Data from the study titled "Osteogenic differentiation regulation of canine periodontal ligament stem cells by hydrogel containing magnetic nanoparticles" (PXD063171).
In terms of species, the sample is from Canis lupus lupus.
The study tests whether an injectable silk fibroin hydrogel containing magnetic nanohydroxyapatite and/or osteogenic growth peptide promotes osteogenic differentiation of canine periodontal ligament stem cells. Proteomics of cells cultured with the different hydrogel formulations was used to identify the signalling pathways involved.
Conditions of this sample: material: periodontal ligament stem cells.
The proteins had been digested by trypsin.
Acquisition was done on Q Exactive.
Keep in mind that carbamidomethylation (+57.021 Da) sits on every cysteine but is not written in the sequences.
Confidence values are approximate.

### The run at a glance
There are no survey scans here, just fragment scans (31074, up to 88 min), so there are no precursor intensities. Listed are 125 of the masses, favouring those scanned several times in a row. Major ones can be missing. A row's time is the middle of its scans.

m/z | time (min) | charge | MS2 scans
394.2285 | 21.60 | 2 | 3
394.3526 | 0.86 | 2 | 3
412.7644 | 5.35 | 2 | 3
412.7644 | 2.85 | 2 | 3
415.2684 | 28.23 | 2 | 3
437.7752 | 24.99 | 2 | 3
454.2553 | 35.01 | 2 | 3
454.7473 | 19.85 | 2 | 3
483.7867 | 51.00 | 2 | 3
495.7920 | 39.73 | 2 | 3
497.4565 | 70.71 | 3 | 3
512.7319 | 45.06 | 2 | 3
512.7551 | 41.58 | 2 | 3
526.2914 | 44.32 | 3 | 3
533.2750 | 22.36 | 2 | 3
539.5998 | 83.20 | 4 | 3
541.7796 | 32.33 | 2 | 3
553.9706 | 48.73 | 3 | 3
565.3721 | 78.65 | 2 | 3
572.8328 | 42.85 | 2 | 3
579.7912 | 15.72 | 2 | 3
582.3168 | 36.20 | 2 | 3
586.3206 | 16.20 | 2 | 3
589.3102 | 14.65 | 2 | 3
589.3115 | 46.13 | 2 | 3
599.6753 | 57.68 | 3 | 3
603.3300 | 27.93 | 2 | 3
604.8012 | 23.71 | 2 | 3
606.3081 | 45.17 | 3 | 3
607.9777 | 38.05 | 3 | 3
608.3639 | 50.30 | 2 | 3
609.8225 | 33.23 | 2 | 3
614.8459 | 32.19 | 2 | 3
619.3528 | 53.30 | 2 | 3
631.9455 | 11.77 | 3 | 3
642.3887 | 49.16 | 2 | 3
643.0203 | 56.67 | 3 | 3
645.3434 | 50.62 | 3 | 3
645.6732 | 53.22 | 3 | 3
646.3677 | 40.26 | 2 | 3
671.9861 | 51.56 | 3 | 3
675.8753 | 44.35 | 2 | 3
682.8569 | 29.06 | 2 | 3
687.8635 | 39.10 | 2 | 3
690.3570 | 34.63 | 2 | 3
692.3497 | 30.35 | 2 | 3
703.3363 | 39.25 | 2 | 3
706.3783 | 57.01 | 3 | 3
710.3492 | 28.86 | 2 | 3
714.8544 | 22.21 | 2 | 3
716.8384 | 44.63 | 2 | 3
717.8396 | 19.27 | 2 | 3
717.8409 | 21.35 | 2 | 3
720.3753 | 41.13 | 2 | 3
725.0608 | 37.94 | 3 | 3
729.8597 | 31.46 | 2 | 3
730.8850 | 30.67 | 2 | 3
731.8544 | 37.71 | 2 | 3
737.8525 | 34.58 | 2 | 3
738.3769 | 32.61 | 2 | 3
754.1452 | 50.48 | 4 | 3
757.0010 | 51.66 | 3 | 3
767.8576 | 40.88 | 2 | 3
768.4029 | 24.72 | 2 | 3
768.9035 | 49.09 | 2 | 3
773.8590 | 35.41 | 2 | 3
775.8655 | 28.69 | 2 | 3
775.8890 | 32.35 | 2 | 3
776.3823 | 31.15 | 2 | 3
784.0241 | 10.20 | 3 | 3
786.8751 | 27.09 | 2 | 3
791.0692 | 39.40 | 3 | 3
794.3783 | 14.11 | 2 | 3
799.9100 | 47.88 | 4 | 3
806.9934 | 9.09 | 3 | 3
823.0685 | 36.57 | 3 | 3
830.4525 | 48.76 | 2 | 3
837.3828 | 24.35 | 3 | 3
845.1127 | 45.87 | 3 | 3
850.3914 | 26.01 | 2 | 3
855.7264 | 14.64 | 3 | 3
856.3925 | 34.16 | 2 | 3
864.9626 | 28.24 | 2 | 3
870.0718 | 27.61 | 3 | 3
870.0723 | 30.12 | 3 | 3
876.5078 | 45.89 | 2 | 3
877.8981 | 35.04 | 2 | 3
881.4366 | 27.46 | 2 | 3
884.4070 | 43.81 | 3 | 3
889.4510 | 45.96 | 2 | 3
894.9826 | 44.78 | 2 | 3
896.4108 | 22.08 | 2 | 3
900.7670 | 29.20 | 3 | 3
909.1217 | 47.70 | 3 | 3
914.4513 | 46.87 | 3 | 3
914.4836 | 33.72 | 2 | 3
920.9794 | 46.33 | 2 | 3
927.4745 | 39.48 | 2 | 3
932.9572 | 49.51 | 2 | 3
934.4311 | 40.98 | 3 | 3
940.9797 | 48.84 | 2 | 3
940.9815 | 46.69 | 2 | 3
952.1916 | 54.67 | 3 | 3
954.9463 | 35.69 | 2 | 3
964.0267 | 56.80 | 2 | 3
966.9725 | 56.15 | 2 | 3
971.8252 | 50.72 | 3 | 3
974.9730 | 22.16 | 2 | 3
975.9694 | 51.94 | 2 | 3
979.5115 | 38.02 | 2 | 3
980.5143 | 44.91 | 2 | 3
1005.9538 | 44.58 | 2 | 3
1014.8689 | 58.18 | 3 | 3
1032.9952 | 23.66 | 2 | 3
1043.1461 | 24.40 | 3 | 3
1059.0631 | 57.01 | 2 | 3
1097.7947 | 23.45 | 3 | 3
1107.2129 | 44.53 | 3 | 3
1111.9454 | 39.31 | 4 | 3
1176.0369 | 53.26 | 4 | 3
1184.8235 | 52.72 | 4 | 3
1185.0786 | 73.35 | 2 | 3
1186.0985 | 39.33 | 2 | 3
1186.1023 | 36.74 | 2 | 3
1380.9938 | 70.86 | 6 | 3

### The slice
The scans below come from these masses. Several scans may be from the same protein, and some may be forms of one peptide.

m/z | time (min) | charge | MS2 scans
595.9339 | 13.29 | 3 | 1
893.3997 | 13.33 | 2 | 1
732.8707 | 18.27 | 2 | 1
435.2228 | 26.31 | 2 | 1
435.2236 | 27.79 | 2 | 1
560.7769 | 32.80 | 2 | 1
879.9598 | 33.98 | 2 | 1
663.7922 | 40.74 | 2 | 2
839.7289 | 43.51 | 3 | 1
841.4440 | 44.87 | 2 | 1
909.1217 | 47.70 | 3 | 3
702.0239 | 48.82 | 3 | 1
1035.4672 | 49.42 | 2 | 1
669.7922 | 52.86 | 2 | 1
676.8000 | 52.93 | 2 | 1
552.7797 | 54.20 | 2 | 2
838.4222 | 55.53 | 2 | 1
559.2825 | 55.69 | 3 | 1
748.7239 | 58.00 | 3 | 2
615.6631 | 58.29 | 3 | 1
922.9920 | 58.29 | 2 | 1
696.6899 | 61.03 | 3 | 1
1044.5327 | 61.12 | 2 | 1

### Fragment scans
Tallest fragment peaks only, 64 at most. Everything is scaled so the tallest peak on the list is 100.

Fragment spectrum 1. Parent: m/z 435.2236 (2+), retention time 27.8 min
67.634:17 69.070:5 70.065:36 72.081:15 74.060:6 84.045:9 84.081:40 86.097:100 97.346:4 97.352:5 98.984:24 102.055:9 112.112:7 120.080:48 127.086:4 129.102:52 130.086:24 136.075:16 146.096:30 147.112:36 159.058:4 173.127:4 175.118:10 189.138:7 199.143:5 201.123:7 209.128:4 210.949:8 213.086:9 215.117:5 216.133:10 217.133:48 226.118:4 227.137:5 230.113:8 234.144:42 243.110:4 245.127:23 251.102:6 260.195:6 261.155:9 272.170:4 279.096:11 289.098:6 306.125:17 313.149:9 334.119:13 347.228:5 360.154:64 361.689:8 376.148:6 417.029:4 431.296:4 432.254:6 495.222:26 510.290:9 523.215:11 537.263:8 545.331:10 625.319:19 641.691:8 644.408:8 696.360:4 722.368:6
Fragment annotation: 86.097 is imm. L/I, 360.154 is b3, 129.102 is y1-H2O, 217.133 is a2, 120.080 is imm. F, 234.144 is y2, 84.081 is imm. K-NH3, 147.112 is y1, 146.096 is a1, 495.222 is a4, 130.086 is y1-NH3, 245.127 is b2, 625.319 is y5, 136.075 is imm. Y, 523.215 is b4, 279.096 is internal DY, 216.133 is y2-H2O, 510.290 is y4, 201.123 is internal IS, 251.102 is internal DY-CO, 347.228 is y3, 173.127 is internal IS-CO, 696.360 is y6
Interpretation: (+26)-FADYISK (0.85)

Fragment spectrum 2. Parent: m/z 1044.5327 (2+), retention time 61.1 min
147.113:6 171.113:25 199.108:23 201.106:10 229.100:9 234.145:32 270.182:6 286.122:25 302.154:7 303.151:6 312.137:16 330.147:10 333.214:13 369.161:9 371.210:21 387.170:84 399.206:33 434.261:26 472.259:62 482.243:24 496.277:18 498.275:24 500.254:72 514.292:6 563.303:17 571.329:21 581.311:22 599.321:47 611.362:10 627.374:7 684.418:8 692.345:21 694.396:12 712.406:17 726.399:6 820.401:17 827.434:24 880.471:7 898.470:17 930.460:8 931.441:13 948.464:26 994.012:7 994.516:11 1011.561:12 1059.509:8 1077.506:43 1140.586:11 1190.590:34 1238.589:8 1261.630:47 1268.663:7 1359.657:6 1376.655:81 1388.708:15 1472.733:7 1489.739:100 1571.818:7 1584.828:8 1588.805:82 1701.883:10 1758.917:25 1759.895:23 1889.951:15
Fragment annotation: 1489.739 is y13, 387.170 is b4, 1588.805 is y14, 1376.655 is y12, 500.254 is b5, 472.259 is a5, 1261.630 is y11, 599.321 is b6, 1077.506 is y9, 1190.590 is y10, 399.206 is internal PMGI, 234.145 is y2, 434.261 is y4, 948.464 is y8, 1758.917 is y16, 171.113 is a2, 286.122 is internal PMG, 827.434 is b8, 482.243 is b5-H2O, 498.275 is internal PMGIV, 199.108 is b2, 581.311 is b6-H2O, 571.329 is a6, 692.345 is y6, 820.401 is y7, 898.470 is b9, 563.303 is y5, 712.406 is b7, 312.137 is b3-H2O, 1889.951 is y17, 931.441 is y8-NH3, 333.214 is y3, 1011.561 is b10, 694.396 is b7-H2O, 994.516 is y18²⁺ isotope, 201.106 is internal PM-CO, 330.147 is b3, 1701.883 is y15, 611.362 is internal PMGIVL, 229.100 is internal PM, 369.161 is b4-H2O, 930.460 is y8-H2O, 302.154 is a3, 1268.663 is b12, 994.012 is y18²⁺, 147.113 is y1, 270.182 is internal GIV
Interpretation: TPMGIVLDALEQQEETVSK (0.99)

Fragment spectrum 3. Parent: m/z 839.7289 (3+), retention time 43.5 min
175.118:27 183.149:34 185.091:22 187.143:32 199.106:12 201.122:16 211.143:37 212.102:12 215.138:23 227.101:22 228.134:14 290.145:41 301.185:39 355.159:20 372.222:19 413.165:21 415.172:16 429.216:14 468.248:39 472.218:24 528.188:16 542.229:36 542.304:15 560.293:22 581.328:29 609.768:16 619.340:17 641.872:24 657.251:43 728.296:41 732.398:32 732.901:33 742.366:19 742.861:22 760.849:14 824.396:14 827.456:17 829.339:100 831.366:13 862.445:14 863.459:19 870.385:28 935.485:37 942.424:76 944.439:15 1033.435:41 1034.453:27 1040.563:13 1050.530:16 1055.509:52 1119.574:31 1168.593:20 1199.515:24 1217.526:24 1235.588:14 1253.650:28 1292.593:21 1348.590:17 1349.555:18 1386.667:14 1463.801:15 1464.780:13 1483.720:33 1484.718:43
Fragment annotation: 829.339 is y7, 942.424 is y8, 1055.509 is y9, 1484.718 is y13 isotope, 657.251 is y5, 1033.435 is b9, 290.145 is y2, 728.296 is y6, 211.143 is b2, 542.229 is y4, 183.149 is a2, 1483.720 is y13, 187.143 is internal LT-CO, 870.385 is b8, 175.118 is y1, 1199.515 is b11-H2O, 1217.526 is b11, 215.138 is internal LT, 185.091 is internal PS, 742.861 is y13²⁺ isotope, 227.101 is internal PE, 413.165 is internal PEAD, 1168.593 is y10, 742.366 is y13²⁺, 415.172 is y7²⁺, 429.216 is internal PSML, 1386.667 is y12, 199.106 is internal PE-CO
Interpretation: LPEADDTQYPSMLLLTADHDDR as its M+1 isotope (0.99)

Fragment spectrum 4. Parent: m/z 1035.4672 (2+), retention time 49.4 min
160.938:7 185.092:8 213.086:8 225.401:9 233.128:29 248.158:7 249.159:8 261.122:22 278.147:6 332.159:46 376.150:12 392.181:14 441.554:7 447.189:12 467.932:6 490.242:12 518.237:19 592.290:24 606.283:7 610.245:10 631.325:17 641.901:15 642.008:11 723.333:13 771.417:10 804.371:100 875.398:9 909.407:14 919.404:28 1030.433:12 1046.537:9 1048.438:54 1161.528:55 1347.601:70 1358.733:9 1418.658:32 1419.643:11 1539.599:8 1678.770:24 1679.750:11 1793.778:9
Fragment annotation: 804.371 is y7, 1347.601 is y11, 1161.528 is y10, 1048.438 is y9, 332.159 is internal PYA, 1418.658 is y12, 233.128 is internal PY-CO, 919.404 is y8, 592.290 is y5, 1678.770 is y14, 261.122 is internal PY, 518.237 is internal PYAW, 631.325 is internal PYAWL, 909.407 is b7, 392.181 is b3, 723.333 is b6, 447.189 is internal DPYA, 1030.433 is y9-H2O, 376.150 is internal YDP, 1793.778 is y15, 213.086 is internal DP, 249.159 is a2, 185.092 is internal DP-CO, 248.158 is y2
Interpretation: IYDPYAWLEDPDSEQTK (0.99)

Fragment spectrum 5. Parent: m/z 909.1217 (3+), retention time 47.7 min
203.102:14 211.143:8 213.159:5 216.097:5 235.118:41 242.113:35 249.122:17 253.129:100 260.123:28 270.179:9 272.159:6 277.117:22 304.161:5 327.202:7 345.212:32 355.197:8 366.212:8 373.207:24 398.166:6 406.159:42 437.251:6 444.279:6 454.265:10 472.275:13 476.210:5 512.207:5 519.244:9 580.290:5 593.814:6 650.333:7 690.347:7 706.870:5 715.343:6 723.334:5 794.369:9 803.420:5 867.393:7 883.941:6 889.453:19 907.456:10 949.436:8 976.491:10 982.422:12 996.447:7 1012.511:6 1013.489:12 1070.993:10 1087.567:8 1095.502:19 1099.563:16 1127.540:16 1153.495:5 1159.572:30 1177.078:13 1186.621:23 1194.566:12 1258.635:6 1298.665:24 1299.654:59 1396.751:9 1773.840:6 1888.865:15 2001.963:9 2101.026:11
Fragment annotation: none
Interpretation: unidentified

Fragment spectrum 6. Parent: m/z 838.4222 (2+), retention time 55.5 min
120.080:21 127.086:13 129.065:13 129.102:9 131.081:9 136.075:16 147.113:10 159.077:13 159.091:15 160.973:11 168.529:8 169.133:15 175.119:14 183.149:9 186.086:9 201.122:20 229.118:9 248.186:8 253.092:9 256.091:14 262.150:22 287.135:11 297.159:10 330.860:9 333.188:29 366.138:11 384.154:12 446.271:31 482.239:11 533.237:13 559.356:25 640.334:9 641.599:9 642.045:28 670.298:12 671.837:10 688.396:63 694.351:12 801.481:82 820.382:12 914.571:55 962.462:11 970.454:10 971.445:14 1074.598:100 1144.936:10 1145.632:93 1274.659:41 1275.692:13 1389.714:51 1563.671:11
Fragment annotation: 1074.598 is y9, 1145.632 is y10, 801.481 is y7, 688.396 is y6, 914.571 is y8, 1389.714 is y12, 1274.659 is y11, 446.271 is y4, 333.188 is y3, 559.356 is y5, 262.150 is y2, 175.119 is y1, 129.065 is b2, 159.077 is internal GT, 384.154 is b5-H2O, 287.135 is b4, 131.081 is internal GT-CO, 186.086 is b3
Interpretation: GAGTDEACLIEILASR (0.99)

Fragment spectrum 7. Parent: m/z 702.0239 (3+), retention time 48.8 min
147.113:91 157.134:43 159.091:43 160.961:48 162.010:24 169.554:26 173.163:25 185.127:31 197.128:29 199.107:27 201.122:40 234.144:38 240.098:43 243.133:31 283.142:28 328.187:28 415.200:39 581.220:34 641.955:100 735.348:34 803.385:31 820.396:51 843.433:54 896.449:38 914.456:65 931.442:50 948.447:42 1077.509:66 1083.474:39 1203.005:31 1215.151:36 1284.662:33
Against scan 2, the neutral mass is about 16.00 Da heavier. The peaks in common include scan 2's b2, y1, y2, y7, y8 and y9. Shifted by that mass: that scan's b8 to 843.433, b9 to 914.456, b12 to 1284.662.
Fragment annotation: 147.113 is y1, 1077.509 is y9, 914.456 is b9, 843.433 is b8, 820.396 is y7, 931.442 is y8-NH3, 157.134 is internal AL-CO, 948.447 is y8, 201.122 is internal TV, 415.200 is internal PM(ox)GI, 896.449 is b9-H2O, 234.144 is y2, 1284.662 is b12, 803.385 is y7-NH3, 185.127 is internal AL, 243.133 is internal LE, 328.187 is internal VLD, 199.107 is b2
Interpretation: TPM(ox)GIVLDALEQQEETVSK (0.90)

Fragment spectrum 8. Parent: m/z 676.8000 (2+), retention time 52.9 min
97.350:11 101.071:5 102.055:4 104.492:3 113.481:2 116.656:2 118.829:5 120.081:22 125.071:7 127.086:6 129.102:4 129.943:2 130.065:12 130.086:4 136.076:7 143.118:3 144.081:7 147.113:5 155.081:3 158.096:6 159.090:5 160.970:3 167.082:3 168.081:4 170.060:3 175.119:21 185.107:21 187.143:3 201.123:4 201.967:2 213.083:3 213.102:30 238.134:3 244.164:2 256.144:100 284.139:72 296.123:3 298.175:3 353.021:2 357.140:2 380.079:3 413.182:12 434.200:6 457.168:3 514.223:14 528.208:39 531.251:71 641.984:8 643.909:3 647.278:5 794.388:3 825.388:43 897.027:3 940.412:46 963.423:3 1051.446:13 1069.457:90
Fragment annotation: 256.144 is a2, 1069.457 is y9, 284.139 is b2, 531.251 is y5, 940.412 is y8, 825.388 is y7, 528.208 is b4, 120.081 is imm. F, 175.119 is y1, 514.223 is y5-NH3, 1051.446 is y9-H2O, 413.182 is b3, 127.086 is internal PG-CO, 434.200 is y4, 159.090 is imm. W, 102.055 is imm. E, 155.081 is internal PG, 357.140 is internal PGSD
Interpretation: (+26)-AWEDFFPGSDR (0.85)

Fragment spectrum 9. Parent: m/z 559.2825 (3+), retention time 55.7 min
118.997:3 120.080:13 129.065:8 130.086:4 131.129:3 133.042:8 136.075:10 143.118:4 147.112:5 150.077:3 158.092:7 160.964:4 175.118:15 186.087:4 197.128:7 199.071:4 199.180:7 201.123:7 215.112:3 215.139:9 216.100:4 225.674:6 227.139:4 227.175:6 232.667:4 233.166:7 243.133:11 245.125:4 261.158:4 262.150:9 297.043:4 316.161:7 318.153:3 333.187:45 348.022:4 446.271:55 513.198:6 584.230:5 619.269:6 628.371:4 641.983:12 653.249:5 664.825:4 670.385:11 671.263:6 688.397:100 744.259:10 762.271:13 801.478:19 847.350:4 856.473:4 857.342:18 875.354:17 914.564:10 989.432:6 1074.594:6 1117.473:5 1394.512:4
The same neutral mass as scan 6, at another charge and at about the same time. Recurring here: that scan's y1, y2, y3, y4, y6, y7, y8 and y9.
Fragment annotation: 688.397 is y6, 446.271 is y4, 333.187 is y3, 801.478 is y7, 857.342 is b9-H2O, 875.354 is b9, 175.118 is y1, 762.271 is b8, 670.385 is y6-H2O, 243.133 is internal IE, 744.259 is b8-H2O, 914.564 is y8, 215.139 is internal IE-CO, 262.150 is y2, 129.065 is b2, 133.042 is imm. C(cam), 199.180 is internal LI-CO, 158.092 is a3, 316.161 is y3-NH3, 1074.594 is y9, 227.175 is internal LI, 584.230 is b7-H2O, 1117.473 is b11, 245.125 is y2-NH3, 186.087 is b3
Interpretation: GAGTDEACLIEILASR (0.99)

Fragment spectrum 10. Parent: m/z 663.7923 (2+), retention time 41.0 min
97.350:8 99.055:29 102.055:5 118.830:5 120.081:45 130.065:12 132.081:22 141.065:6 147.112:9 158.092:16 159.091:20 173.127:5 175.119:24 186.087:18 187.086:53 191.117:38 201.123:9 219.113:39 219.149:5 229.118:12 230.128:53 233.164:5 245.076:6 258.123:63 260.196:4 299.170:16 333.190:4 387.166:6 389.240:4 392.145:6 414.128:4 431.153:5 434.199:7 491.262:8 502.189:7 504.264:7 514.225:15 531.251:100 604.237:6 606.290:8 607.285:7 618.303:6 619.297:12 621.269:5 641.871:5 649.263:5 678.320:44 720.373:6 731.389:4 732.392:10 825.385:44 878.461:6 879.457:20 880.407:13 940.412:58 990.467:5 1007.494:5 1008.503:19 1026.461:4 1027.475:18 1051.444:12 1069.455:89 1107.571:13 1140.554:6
Relative to scan 8, this peptide measures about 26.02 Da lighter. The peaks in common include scan 8's y1, y4, y5, y7, y8 and y9. Moved by the same mass: scan 8's b2 to 258.123, b3 to 387.166, b4 to 502.189.
Fragment annotation: 531.251 is y5, 1069.455 is y9, 258.123 is b2, 940.412 is y8, 230.128 is a2, 120.081 is imm. F, 678.320 is y6, 825.385 is y7, 175.119 is y1, 159.091 is imm. W, 158.092 is y1-NH3, 514.225 is y5-NH3, 1051.444 is y9-H2O, 502.189 is b4, 434.199 is y4, 392.145 is internal EDF, 245.076 is internal ED, 387.166 is b3, 431.153 is internal WED, 649.263 is b5, 621.269 is a5, 102.055 is imm. E
Interpretation: AWEDFFPGSDR (0.99)

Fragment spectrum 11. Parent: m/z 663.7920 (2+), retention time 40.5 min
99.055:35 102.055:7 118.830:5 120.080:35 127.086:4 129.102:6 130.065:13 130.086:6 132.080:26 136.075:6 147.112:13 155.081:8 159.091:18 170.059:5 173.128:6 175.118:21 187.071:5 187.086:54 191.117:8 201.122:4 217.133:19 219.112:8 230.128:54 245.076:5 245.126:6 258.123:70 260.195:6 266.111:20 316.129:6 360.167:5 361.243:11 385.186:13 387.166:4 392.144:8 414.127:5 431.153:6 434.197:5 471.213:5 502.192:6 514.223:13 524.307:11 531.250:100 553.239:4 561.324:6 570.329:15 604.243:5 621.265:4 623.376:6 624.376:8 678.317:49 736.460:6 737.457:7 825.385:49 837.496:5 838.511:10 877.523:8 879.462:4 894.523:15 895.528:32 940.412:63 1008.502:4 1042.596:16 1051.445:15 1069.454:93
The same precursor as scan 10. The peaks in common include that scan's b4, y1, y4, y5, y6, y7, y8 and y9.
Fragment annotation: 531.250 is y5, 1069.454 is y9, 258.123 is b2, 940.412 is y8, 230.128 is a2, 678.317 is y6, 825.385 is y7, 120.080 is imm. F, 175.118 is y1, 217.133 is internal FP-CO, 159.091 is imm. W, 1051.445 is y9-H2O, 514.223 is y5-NH3, 155.081 is internal PG, 392.144 is internal EDF, 102.055 is imm. E, 502.192 is b4, 431.153 is internal WED, 245.126 is internal FP, 316.129 is internal WE, 245.076 is internal ED, 434.197 is y4, 127.086 is internal PG-CO, 387.166 is b3
Interpretation: AWEDFFPGSDR (0.99)
Probably co-isolated: EGPFGTLVYTIK/2 at m/z 662.86, with 147.112 is y1, 187.071 is b2, 260.195 is y2, 361.243 is y3, 524.307 is y4, 623.376 is y5, 736.460 is y6, 894.523 is y8

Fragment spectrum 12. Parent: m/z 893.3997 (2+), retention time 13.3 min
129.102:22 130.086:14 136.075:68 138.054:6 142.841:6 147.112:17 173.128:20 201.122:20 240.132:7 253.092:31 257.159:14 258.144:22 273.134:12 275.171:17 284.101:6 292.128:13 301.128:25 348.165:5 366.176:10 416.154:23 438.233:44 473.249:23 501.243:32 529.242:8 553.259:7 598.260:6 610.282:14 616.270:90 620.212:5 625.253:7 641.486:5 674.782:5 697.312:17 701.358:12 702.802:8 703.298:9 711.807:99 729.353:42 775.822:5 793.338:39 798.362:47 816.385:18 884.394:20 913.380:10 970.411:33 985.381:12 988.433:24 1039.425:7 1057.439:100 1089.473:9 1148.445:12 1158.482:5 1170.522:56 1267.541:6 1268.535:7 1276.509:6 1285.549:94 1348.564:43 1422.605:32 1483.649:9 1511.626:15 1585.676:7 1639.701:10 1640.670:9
Fragment annotation: 1057.439 is y10, 711.807 is y13²⁺, 1285.549 is y12, 616.270 is b5, 136.075 is imm. Y, 1170.522 is y11, 798.362 is y7, 438.233 is y3, 1348.564 is b13, 729.353 is b6, 793.338 is y14²⁺, 970.411 is y9, 501.243 is b4, 1422.605 is y13, 253.092 is internal HD, 301.128 is internal YH, 988.433 is b9, 416.154 is internal YHD, 473.249 is a4, 129.102 is y1-H2O, 258.144 is y2-NH3, 173.128 is a2, 201.122 is b2, 884.394 is precursor-H2O²⁺, 816.385 is b7, 275.171 is y2, 147.112 is y1, 697.312 is y6, 1511.626 is b14, 257.159 is y2-H2O, 130.086 is y1-NH3, 610.282 is y5, 292.128 is internal YQ, 273.134 is internal YH-CO, 701.358 is a6, 366.176 is internal HDI, 913.380 is y8, 1089.473 is b10, 703.298 is y13-NH3²⁺, 529.242 is internal LYHD, 702.802 is y13-H2O²⁺, 553.259 is y4, 1585.676 is y14, 1039.425 is y10-H2O, 1268.535 is y12-H2O isotope, 598.260 is b5-H2O, 1267.541 is y12-H2O, 674.782 is b13²⁺
Interpretation: SLYHDISGDTSGDYQK (0.99)

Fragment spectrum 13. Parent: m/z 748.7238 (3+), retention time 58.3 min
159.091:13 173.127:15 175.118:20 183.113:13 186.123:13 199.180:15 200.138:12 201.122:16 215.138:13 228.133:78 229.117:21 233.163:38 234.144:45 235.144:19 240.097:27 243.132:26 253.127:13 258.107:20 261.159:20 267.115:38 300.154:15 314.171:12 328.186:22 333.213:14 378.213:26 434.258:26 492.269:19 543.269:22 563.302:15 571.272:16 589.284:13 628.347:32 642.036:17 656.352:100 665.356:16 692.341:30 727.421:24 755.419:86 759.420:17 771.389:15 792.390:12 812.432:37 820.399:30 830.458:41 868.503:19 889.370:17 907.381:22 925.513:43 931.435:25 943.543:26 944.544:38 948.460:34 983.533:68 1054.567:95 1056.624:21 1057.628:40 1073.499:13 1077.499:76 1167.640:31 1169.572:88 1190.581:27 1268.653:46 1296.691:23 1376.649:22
Compared with scan 2, this peptide measures about 156.10 Da heavier. Recurring here: that scan's y4, y5, y6, y7, y8, y9, y10 and y12. Shifted by that mass: that scan's b4 to 543.269 (b5 here), b5 to 656.352 (b6 here), b6 to 755.419 (b7 here), b7 to 868.503 (b8 here), b8 to 983.533 (b9 here).
Fragment annotation: 656.352 is b6, 1054.567 is b10, 755.419 is b7, 1077.499 is y9, 983.533 is b9, 234.144 is y2, 948.460 is y8, 1167.640 is b11, 692.341 is y6, 820.399 is y7, 1190.581 is y10, 240.097 is internal EQ-H2O, 378.213 is b7²⁺, 243.132 is internal LE, 434.258 is y4, 931.435 is y8-NH3, 727.421 is a7, 1296.691 is b12, 328.186 is internal VLD, 543.269 is b5, 1376.649 is y12, 229.117 is internal LD, 258.107 is internal EQ, 868.503 is b8, 492.269 is b9²⁺, 201.122 is internal TV, 300.154 is internal LDA, 563.302 is y5, 173.127 is internal TV-CO, 333.213 is y3, 215.138 is internal LE-CO, 183.113 is internal TV-H2O, 314.171 is internal ALE
Interpretation: RTPMGIVLDALEQQEETVSK (0.99)

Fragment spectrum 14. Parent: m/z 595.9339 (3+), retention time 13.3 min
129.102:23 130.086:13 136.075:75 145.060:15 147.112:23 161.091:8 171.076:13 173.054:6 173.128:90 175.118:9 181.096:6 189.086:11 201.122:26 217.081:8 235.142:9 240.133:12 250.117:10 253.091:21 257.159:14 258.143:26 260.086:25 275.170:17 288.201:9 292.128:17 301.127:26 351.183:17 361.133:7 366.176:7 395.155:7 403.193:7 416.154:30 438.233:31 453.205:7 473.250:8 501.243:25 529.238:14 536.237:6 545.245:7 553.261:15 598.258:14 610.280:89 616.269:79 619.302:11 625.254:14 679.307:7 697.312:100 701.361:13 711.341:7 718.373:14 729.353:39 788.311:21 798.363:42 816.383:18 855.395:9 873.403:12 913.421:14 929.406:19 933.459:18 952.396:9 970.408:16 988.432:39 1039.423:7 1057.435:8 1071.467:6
Same neutral mass as scan 12, in a different charge state and at about the same time. Recurring here: scan 12's y2, y3, y4, y5, y6, y7, y9 and y10.
Fragment annotation: 697.312 is y6, 173.128 is a2, 610.280 is y5, 616.269 is b5, 136.075 is imm. Y, 798.363 is y7, 729.353 is b6, 988.432 is b9, 438.233 is y3, 416.154 is internal YHD, 201.122 is b2, 258.143 is y2-NH3, 301.127 is internal YH, 260.086 is internal SGD, 501.243 is b4, 129.102 is y1-H2O, 147.112 is y1, 253.091 is internal HD, 816.383 is b7, 292.128 is internal YQ, 275.170 is y2, 970.408 is y9, 553.261 is y4, 145.060 is internal SG, 598.258 is b5-H2O, 529.238 is internal LYHD, 257.159 is y2-H2O, 130.086 is y1-NH3, 701.361 is a6, 171.076 is internal TS-H2O, 873.403 is b8, 189.086 is internal TS, 952.396 is y9-H2O, 855.395 is b8-H2O, 161.091 is internal TS-CO, 217.081 is internal DT, 473.250 is a4, 1057.435 is y10, 679.307 is y6-H2O, 1039.423 is y10-H2O, 545.245 is b10²⁺, 361.133 is internal SGDT, 366.176 is internal HDI, 453.205 is internal HDIS, 711.341 is b6-H2O, 1071.467 is b10-H2O, 536.237 is y4-NH3, 173.054 is internal GD
Interpretation: SLYHDISGDTSGDYQK (0.99)

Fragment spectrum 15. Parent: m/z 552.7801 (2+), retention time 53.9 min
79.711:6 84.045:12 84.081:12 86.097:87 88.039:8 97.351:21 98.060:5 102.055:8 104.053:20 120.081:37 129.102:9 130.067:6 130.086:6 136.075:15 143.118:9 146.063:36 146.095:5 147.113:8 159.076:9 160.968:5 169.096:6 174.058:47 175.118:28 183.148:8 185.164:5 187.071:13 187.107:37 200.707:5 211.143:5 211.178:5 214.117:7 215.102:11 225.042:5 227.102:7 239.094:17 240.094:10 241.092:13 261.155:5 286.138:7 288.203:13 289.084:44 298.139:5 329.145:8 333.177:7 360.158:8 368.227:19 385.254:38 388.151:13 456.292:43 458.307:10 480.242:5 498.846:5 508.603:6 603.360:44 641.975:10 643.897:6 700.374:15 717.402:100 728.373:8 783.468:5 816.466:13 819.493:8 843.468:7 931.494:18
Fragment annotation: 717.402 is y6, 86.097 is imm. L/I, 174.058 is b1, 289.084 is b2, 603.360 is y5, 456.292 is y4, 385.254 is y3, 120.081 is imm. F, 187.107 is internal DV-CO, 146.063 is a1, 175.118 is y1, 104.053 is imm. M, 368.227 is y3-NH3, 931.494 is y8, 700.374 is y6-NH3, 288.203 is y2, 388.151 is b3, 816.466 is y7, 215.102 is internal DV, 88.039 is imm. D, 360.158 is a3, 329.145 is internal DVN, 183.148 is internal PL-CO, 214.117 is internal VN, 169.096 is internal AP, 211.143 is internal PL
Interpretation: (ac)-MDVNFAPLR (0.99)

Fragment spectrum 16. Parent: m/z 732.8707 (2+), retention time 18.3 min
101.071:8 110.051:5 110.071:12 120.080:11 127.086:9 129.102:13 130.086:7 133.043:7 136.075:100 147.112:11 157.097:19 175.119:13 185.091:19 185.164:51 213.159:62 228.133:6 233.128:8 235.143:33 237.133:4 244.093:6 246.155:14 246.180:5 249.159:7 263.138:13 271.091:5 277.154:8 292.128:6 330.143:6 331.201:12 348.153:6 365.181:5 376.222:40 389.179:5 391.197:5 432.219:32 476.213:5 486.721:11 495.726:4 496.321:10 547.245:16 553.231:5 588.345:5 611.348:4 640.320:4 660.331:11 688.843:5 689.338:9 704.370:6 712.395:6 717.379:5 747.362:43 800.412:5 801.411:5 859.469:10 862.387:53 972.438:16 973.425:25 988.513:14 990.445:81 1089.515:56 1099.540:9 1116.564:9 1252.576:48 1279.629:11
Fragment annotation: 136.075 is imm. Y, 990.445 is y9, 213.159 is b2, 1089.515 is y10, 862.387 is y8, 185.164 is a2, 1252.576 is y11, 747.362 is y7, 376.222 is b3, 235.143 is internal YV-CO, 432.219 is y4, 973.425 is y9-NH3, 547.245 is y5, 972.438 is y9-H2O, 246.155 is y2, 175.119 is y1, 263.138 is internal YV, 660.331 is y6, 486.721 is y9-H2O²⁺, 101.071 is imm. Q, 277.154 is internal LY, 249.159 is internal LY-CO, 228.133 is internal VQ, 244.093 is internal QD, 365.181 is y7-H2O²⁺, 391.197 is internal YVQ, 495.726 is y9²⁺
Interpretation: VLYVQDSLDGEAR (0.99)

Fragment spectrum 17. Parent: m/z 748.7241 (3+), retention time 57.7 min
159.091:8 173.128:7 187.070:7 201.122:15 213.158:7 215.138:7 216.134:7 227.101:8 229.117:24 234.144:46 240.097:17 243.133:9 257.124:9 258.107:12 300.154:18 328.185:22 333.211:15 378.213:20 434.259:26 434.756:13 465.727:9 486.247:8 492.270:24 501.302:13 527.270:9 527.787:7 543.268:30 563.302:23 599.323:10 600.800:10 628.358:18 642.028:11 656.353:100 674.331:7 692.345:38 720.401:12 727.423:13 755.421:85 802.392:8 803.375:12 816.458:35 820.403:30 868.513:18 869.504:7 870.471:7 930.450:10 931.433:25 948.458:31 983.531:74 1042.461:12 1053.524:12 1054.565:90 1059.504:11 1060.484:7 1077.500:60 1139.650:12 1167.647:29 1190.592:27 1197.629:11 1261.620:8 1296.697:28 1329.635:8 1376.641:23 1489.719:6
The same precursor as scan 13. Recurring here: that scan's y4, y5, y6, y7, y8, y9, y10 and y12.
Fragment annotation: 656.353 is b6, 1054.565 is b10, 755.421 is b7, 983.531 is b9, 1077.500 is y9, 234.144 is y2, 692.345 is y6, 948.458 is y8, 820.403 is y7, 543.268 is b5, 1167.647 is b11, 1296.697 is b12, 1190.592 is y10, 434.259 is y4, 931.433 is y8-NH3, 492.270 is b9²⁺, 229.117 is internal LD, 563.302 is y5, 1376.641 is y12, 328.185 is internal VLD, 378.213 is b7²⁺, 300.154 is internal LDA, 628.358 is a6, 240.097 is internal EQ-H2O, 201.122 is internal TV, 333.211 is y3, 727.423 is a7, 434.756 is b8²⁺, 258.107 is internal EQ, 803.375 is y7-NH3, 1139.650 is a11, 930.450 is y8-H2O, 243.133 is internal LE, 257.124 is internal QQ, 465.727 is y8-H2O²⁺, 486.247 is b4, 802.392 is y7-H2O, 1261.620 is y11, 1060.484 is y9-NH3, 216.134 is y2-H2O, 213.158 is internal IV, 674.331 is y6-H2O, 527.787 is b10²⁺, 187.070 is internal DA, 215.138 is internal LE-CO, 173.128 is internal TV-CO, 1489.719 is y13
Interpretation: RTPMGIVLDALEQQEETVSK (0.99)

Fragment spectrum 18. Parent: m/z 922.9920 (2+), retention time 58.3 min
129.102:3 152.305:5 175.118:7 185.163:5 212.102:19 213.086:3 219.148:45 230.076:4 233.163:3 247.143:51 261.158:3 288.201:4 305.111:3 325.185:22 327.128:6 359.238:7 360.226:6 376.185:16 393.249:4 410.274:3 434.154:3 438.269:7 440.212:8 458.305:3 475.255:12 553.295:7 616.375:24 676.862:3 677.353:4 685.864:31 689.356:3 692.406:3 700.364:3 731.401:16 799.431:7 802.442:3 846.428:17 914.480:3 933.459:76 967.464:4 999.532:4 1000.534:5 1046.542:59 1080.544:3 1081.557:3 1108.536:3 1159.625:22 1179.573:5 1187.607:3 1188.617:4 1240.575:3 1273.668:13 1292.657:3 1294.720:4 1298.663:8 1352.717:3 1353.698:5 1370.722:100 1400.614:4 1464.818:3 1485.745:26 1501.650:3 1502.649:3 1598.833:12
Fragment annotation: 1370.722 is y13, 933.459 is y9, 1046.542 is y10, 247.143 is b2, 219.148 is a2, 685.864 is y13²⁺, 1485.745 is y14, 616.375 is y6, 325.185 is internal PNL, 1159.625 is y11, 212.102 is internal PN, 846.428 is y8, 731.401 is y7, 376.185 is internal FLD, 1273.668 is y12, 475.255 is b4, 1598.833 is y15, 440.212 is internal LDPN, 799.431 is b7, 359.238 is y3, 175.118 is y1, 438.269 is internal PNLL, 360.226 is b3, 327.128 is internal DPN, 1353.698 is y13-NH3, 677.353 is y13-NH3²⁺, 288.201 is y2, 261.158 is internal FL, 458.305 is y4, 1352.717 is y13-H2O, 676.862 is y13-H2O²⁺, 233.163 is internal FL-CO, 213.086 is internal DP, 914.480 is precursor-NH3²⁺
Interpretation: VFLDPNLLSDDGTVALR (0.99)

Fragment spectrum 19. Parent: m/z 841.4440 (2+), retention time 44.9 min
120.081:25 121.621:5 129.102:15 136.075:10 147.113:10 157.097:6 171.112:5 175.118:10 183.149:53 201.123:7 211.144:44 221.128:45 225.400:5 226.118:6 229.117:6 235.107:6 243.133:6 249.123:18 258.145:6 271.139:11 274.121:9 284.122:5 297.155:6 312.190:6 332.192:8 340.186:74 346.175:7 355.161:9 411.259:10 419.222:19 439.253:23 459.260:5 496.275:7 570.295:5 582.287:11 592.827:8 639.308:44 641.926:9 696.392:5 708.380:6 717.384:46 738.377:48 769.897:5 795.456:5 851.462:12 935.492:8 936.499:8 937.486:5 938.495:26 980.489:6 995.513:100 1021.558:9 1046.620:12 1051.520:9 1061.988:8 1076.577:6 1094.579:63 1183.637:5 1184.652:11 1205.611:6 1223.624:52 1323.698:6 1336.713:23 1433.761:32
Fragment annotation: 995.513 is y10, 340.186 is internal PLE, 1094.579 is y11, 183.149 is internal PL-CO, 1223.624 is y12, 738.377 is y7, 717.384 is y14²⁺, 221.128 is a2, 639.308 is y6, 211.144 is internal PL, 1433.761 is y14, 938.495 is y9, 120.081 is imm. F, 439.253 is internal PLEV, 1336.713 is y13, 419.222 is y4, 249.123 is b2, 129.102 is y1-H2O, 851.462 is y8, 582.287 is y5, 136.075 is imm. Y, 147.113 is y1, 332.192 is y3, 201.123 is internal SI, 346.175 is b3, 496.275 is internal PLEVG, 157.097 is internal VG, 229.117 is internal EV, 708.380 is y14-H2O²⁺, 258.145 is y2-NH3, 243.133 is internal LE, 1076.577 is y11-H2O, 1205.611 is y12-H2O, 570.295 is b5-H2O, 459.260 is b4
Interpretation: TFPLEVGSIVGYSGQK (0.99)

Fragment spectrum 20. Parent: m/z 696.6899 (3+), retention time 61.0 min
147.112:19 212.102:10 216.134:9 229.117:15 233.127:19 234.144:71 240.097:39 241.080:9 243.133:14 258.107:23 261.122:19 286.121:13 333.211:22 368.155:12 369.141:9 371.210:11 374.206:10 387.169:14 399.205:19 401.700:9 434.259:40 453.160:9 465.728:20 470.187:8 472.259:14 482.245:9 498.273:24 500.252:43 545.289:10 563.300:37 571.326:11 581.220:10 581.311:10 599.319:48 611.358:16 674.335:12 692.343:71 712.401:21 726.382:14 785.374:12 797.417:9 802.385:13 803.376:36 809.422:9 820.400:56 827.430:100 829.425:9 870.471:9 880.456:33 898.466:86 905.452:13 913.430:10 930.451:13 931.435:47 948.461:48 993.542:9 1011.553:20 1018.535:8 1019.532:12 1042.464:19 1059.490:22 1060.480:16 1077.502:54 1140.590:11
The same neutral mass as scan 2, in a different charge state and at about the same time. Shared peaks include that scan's y2, y3, y4, y5, y6, y7, y8 and y9.
Fragment annotation: 827.430 is b8, 898.466 is b9, 234.144 is y2, 692.343 is y6, 820.400 is y7, 1077.502 is y9, 599.319 is b6, 948.461 is y8, 931.435 is y8-NH3, 500.252 is b5, 434.259 is y4, 240.097 is internal EQ-H2O, 563.300 is y5, 803.376 is y7-NH3, 880.456 is b9-H2O, 498.273 is internal PMGIV, 258.107 is internal EQ, 333.211 is y3, 1059.490 is y9-H2O, 712.401 is b7, 1011.553 is b10, 465.728 is y8-H2O²⁺, 399.205 is internal PMGI, 147.112 is y1, 1060.480 is y9-NH3, 611.358 is internal PMGIVL, 229.117 is internal LD, 387.169 is b4, 243.133 is internal LE, 472.259 is a5, 286.121 is internal PMG, 802.385 is y7-H2O, 930.451 is y8-H2O, 674.335 is y6-H2O, 571.326 is a6, 1140.590 is b11, 545.289 is y5-H2O, 581.311 is b6-H2O, 993.542 is b10-H2O, 401.700 is y7-H2O²⁺, 809.422 is b8-H2O, 482.245 is b5-H2O, 870.471 is a9, 216.134 is y2-H2O
Interpretation: TPMGIVLDALEQQEETVSK (0.99)

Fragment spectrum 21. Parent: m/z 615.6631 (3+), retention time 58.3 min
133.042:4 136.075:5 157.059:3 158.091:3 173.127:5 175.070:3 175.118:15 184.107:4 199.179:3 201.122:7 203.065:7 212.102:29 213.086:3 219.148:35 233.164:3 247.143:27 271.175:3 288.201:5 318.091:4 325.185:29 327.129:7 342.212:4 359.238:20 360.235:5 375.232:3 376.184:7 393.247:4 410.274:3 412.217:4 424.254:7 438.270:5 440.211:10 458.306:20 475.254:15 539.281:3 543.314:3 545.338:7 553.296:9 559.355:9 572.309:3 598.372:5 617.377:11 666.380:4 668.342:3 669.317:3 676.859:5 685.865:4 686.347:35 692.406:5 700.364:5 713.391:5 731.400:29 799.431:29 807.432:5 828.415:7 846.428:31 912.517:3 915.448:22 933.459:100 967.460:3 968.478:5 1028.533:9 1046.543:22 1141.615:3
Same neutral mass as scan 18, at another charge and at about the same time. The peaks in common include that scan's y2, y3, y4, y7, y8, y9, y10 and y13²⁺.
Fragment annotation: 933.459 is y9, 686.347 is b6, 219.148 is a2, 846.428 is y8, 799.431 is b7, 212.102 is internal PN, 325.185 is internal PNL, 731.400 is y7, 247.143 is b2, 1046.543 is y10, 915.448 is y9-H2O, 359.238 is y3, 458.306 is y4, 175.118 is y1, 475.254 is b4, 440.211 is internal LDPN, 1028.533 is y10-H2O, 559.355 is y5, 201.122 is internal LS, 203.065 is internal SD, 327.129 is internal DPN, 828.415 is y8-H2O, 376.184 is internal FLD, 713.391 is y7-H2O, 676.859 is y13-H2O²⁺, 288.201 is y2, 438.270 is internal PNLL, 173.127 is internal LS-CO, 318.091 is internal SDD, 184.107 is internal PN-CO, 685.865 is y13²⁺, 342.212 is b3-H2O, 158.091 is y1-NH3, 271.175 is y2-NH3, 213.086 is internal DP, 668.342 is b6-H2O, 912.517 is b8, 572.309 is b5, 1141.615 is y11-H2O, 669.317 is b6-NH3, 175.070 is internal SD-CO
Interpretation: VFLDPNLLSDDGTVALR (0.99)

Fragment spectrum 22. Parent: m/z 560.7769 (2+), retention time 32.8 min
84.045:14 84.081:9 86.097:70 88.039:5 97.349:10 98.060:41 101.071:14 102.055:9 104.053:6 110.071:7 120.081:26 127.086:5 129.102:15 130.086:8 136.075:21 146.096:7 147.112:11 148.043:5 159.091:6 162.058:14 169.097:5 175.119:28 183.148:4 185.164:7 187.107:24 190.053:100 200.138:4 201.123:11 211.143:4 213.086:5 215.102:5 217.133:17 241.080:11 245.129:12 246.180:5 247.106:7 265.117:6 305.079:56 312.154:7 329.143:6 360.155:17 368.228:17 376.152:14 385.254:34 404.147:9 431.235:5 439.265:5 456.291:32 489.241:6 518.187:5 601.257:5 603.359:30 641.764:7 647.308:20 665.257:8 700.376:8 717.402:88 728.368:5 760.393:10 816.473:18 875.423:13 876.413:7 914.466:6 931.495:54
Compared with scan 15, the neutral mass is about 15.99 Da heavier. Shared peaks include scan 15's y1, y3, y4, y5, y6, y7 and y8. Shifted by that mass: scan 15's b1 to 190.053, b2 to 305.079, b3 to 404.147.
Fragment annotation: 190.053 is b1, 717.402 is y6, 86.097 is imm. L/I, 305.079 is b2, 931.495 is y8, 385.254 is y3, 456.291 is y4, 603.359 is y5, 175.119 is y1, 120.081 is imm. F, 187.107 is internal DV-CO, 816.473 is y7, 368.228 is y3-NH3, 162.058 is a1, 376.152 is a3, 241.080 is b2-CH4SO, 404.147 is b3, 700.376 is y6-NH3, 665.257 is b5, 329.143 is internal DVN, 104.053 is imm. M, 914.466 is y8-NH3, 169.097 is internal AP, 88.039 is imm. D, 439.265 is y4-NH3, 518.187 is b4, 215.102 is internal DV, 601.257 is b5-CH4SO, 211.143 is internal PL, 183.148 is internal PL-CO
Interpretation: (ac)-M(ox)DVNFAPLR (0.99)

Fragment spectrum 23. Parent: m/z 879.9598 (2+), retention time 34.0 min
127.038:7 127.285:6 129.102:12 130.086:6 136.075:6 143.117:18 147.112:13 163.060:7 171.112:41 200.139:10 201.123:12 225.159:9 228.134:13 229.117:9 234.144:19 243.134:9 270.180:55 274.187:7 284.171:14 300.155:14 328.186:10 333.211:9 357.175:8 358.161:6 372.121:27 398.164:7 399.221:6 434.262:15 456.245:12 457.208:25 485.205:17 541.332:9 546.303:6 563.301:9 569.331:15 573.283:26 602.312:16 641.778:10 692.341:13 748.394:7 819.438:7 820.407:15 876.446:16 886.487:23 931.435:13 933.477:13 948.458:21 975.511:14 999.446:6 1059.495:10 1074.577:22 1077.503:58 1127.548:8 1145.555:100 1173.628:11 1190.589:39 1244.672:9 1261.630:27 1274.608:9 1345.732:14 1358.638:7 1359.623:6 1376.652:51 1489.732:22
Relative to scan 20, this peptide measures about 329.14 Da lighter. Recurring here: scan 20's y2, y3, y4, y5, y6, y7, y8 and y9. Shifted by that mass: that scan's b5 to 171.112 (b2 here), b6 to 270.180 (b3 here), b9 to 569.331 (b6 here).
Fragment annotation: 1077.503 is y9, 270.180 is b3, 1376.652 is y12, 171.112 is b2, 1190.589 is y10, 1261.630 is y11, 1489.732 is y13, 948.458 is y8, 234.144 is y2, 143.117 is a2, 569.331 is b6, 434.262 is y4, 820.407 is y7, 300.155 is internal LDA, 931.435 is y8-NH3, 147.112 is y1, 692.341 is y6, 201.123 is internal TV, 129.102 is y1-H2O, 328.186 is internal VLD, 1059.495 is y9-H2O, 229.117 is internal LD, 333.211 is y3, 563.301 is y5, 541.332 is a6, 243.134 is internal LE, 1358.638 is y12-H2O, 399.221 is internal VLDA, 1359.623 is y12-NH3, 130.086 is y1-NH3
Interpretation: GIVLDALEQQEETVSK (0.99)

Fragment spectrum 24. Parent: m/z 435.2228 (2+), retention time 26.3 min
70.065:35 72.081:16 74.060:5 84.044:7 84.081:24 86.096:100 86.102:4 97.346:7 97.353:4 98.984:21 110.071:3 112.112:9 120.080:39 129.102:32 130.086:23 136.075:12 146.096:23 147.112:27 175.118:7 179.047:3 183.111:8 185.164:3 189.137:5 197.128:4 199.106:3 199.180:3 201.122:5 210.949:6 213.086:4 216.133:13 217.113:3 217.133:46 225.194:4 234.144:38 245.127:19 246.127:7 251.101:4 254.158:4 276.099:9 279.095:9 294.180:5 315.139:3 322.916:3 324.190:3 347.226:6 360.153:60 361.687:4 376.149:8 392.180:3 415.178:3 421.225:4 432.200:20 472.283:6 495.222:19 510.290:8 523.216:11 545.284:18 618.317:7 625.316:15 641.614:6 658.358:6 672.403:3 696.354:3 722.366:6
Same precursor as scan 1. The peaks in common include scan 1's b3, b4, y1, y2, y3, y4, y5 and y6.
Fragment annotation: 86.096 is imm. L/I, 360.153 is b3, 217.133 is a2, 120.080 is imm. F, 234.144 is y2, 129.102 is y1-H2O, 147.112 is y1, 84.081 is imm. K-NH3, 146.096 is a1, 130.086 is y1-NH3, 495.222 is a4, 245.127 is b2, 625.316 is y5, 216.133 is y2-H2O, 136.075 is imm. Y, 523.216 is b4, 279.095 is internal DY, 183.111 is internal IS-H2O, 510.290 is y4, 246.127 is b2 isotope, 347.226 is y3, 201.122 is internal IS, 251.101 is internal DY-CO, 392.180 is internal DYI, 696.354 is y6
Interpretation: (+26)-FADYISK (0.85)

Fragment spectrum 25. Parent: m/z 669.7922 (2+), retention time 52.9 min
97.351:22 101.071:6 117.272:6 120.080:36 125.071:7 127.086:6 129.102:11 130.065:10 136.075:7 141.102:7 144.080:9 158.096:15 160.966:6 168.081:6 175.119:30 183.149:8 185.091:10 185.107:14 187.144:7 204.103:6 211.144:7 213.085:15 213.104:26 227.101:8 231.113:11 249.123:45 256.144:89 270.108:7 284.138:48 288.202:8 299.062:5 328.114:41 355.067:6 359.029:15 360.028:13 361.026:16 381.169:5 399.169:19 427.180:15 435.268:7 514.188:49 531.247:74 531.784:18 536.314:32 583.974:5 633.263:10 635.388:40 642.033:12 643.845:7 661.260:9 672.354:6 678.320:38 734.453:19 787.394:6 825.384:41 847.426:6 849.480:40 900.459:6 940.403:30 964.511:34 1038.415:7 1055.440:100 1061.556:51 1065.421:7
Fragment annotation: 1055.440 is y9, 256.144 is a2, 531.247 is y5, 514.188 is b4, 284.138 is b2, 825.384 is y7, 678.320 is y6, 120.080 is imm. F, 175.119 is y1, 940.403 is y8, 399.169 is b3, 158.096 is y1-NH3, 633.263 is a5, 661.260 is b5, 1038.415 is y9-NH3
Interpretation: (+26)-AWDDFFPGSDR (0.80)

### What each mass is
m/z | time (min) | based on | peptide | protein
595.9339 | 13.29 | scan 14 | SLYHDISGDTSGDYQK | Annexin (A0A8C0Z6P4)
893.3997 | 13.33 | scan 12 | SLYHDISGDTSGDYQK | Annexin (A0A8C0Z6P4)
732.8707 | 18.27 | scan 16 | VLYVQDSLDGEAR | Prolyl endopeptidase (A0A8C0NDS5)
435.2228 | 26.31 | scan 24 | (+26)-FADYISK | ARL6IP5
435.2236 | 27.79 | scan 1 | (+26)-FADYISK | ARL6IP5
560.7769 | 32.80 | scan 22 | (ac)-M(ox)DVNFAPLR | ARL6IP5
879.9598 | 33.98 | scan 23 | GIVLDALEQQEETVSK | ARL6IP5
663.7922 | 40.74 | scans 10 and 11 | AWEDFFPGSDR | a variant or close relative of ARL6IP5
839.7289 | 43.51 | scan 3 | LPEADDTQYPSMLLLTADHDDR as its M+1 isotope | Prolyl endopeptidase (A0A8C0NDS5)
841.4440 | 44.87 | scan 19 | TFPLEVGSIVGYSGQK | Prolyl endopeptidase (A0A8C0NDS5)
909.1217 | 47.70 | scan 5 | unknown | -
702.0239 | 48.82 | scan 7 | TPM(ox)GIVLDALEQQEETVSK | ARL6IP5
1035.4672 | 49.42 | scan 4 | IYDPYAWLEDPDSEQTK | Prolyl endopeptidase (A0A8C0NDS5)
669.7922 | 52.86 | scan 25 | (+26)-AWDDFFPGSDR (uncertain) | ARL6IP5, if the peptide is right
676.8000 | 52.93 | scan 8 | (+26)-AWEDFFPGSDR | a variant or close relative of ARL6IP5
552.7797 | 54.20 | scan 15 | (ac)-MDVNFAPLR | ARL6IP5
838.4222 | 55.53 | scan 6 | GAGTDEACLIEILASR | Annexin (A0A8C0Z6P4)
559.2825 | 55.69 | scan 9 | GAGTDEACLIEILASR | Annexin (A0A8C0Z6P4)
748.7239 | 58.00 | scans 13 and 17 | RTPMGIVLDALEQQEETVSK | ARL6IP5
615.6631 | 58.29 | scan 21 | VFLDPNLLSDDGTVALR | Prolyl endopeptidase (A0A8C0NDS5)
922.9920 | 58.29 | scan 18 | VFLDPNLLSDDGTVALR | Prolyl endopeptidase (A0A8C0NDS5)
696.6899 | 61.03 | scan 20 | TPMGIVLDALEQQEETVSK | ARL6IP5
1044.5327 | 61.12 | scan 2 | TPMGIVLDALEQQEETVSK | ARL6IP5

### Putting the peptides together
- Scans 1, 2, 7, 8, 10, 11, 13, 15, 17, 20, 22, 23 and 24: 6 peptides of PRA1 family protein (ARL6IP5, A0A8C0S516) or of its close relatives. Scan 25 may belong here too.
- Scans 3, 4, 16, 18, 19 and 21: 5 peptides of Prolyl endopeptidase (A0A8C0NDS5). These scans cover residues 230-246, 305-334, 580-595 and 828-849 of its 916 residues.
- Scans 6, 9, 12 and 14: 2 peptides of Annexin (A0A8C0Z6P4). These scans cover residues 630-645 and 823-838 of its 848 residues.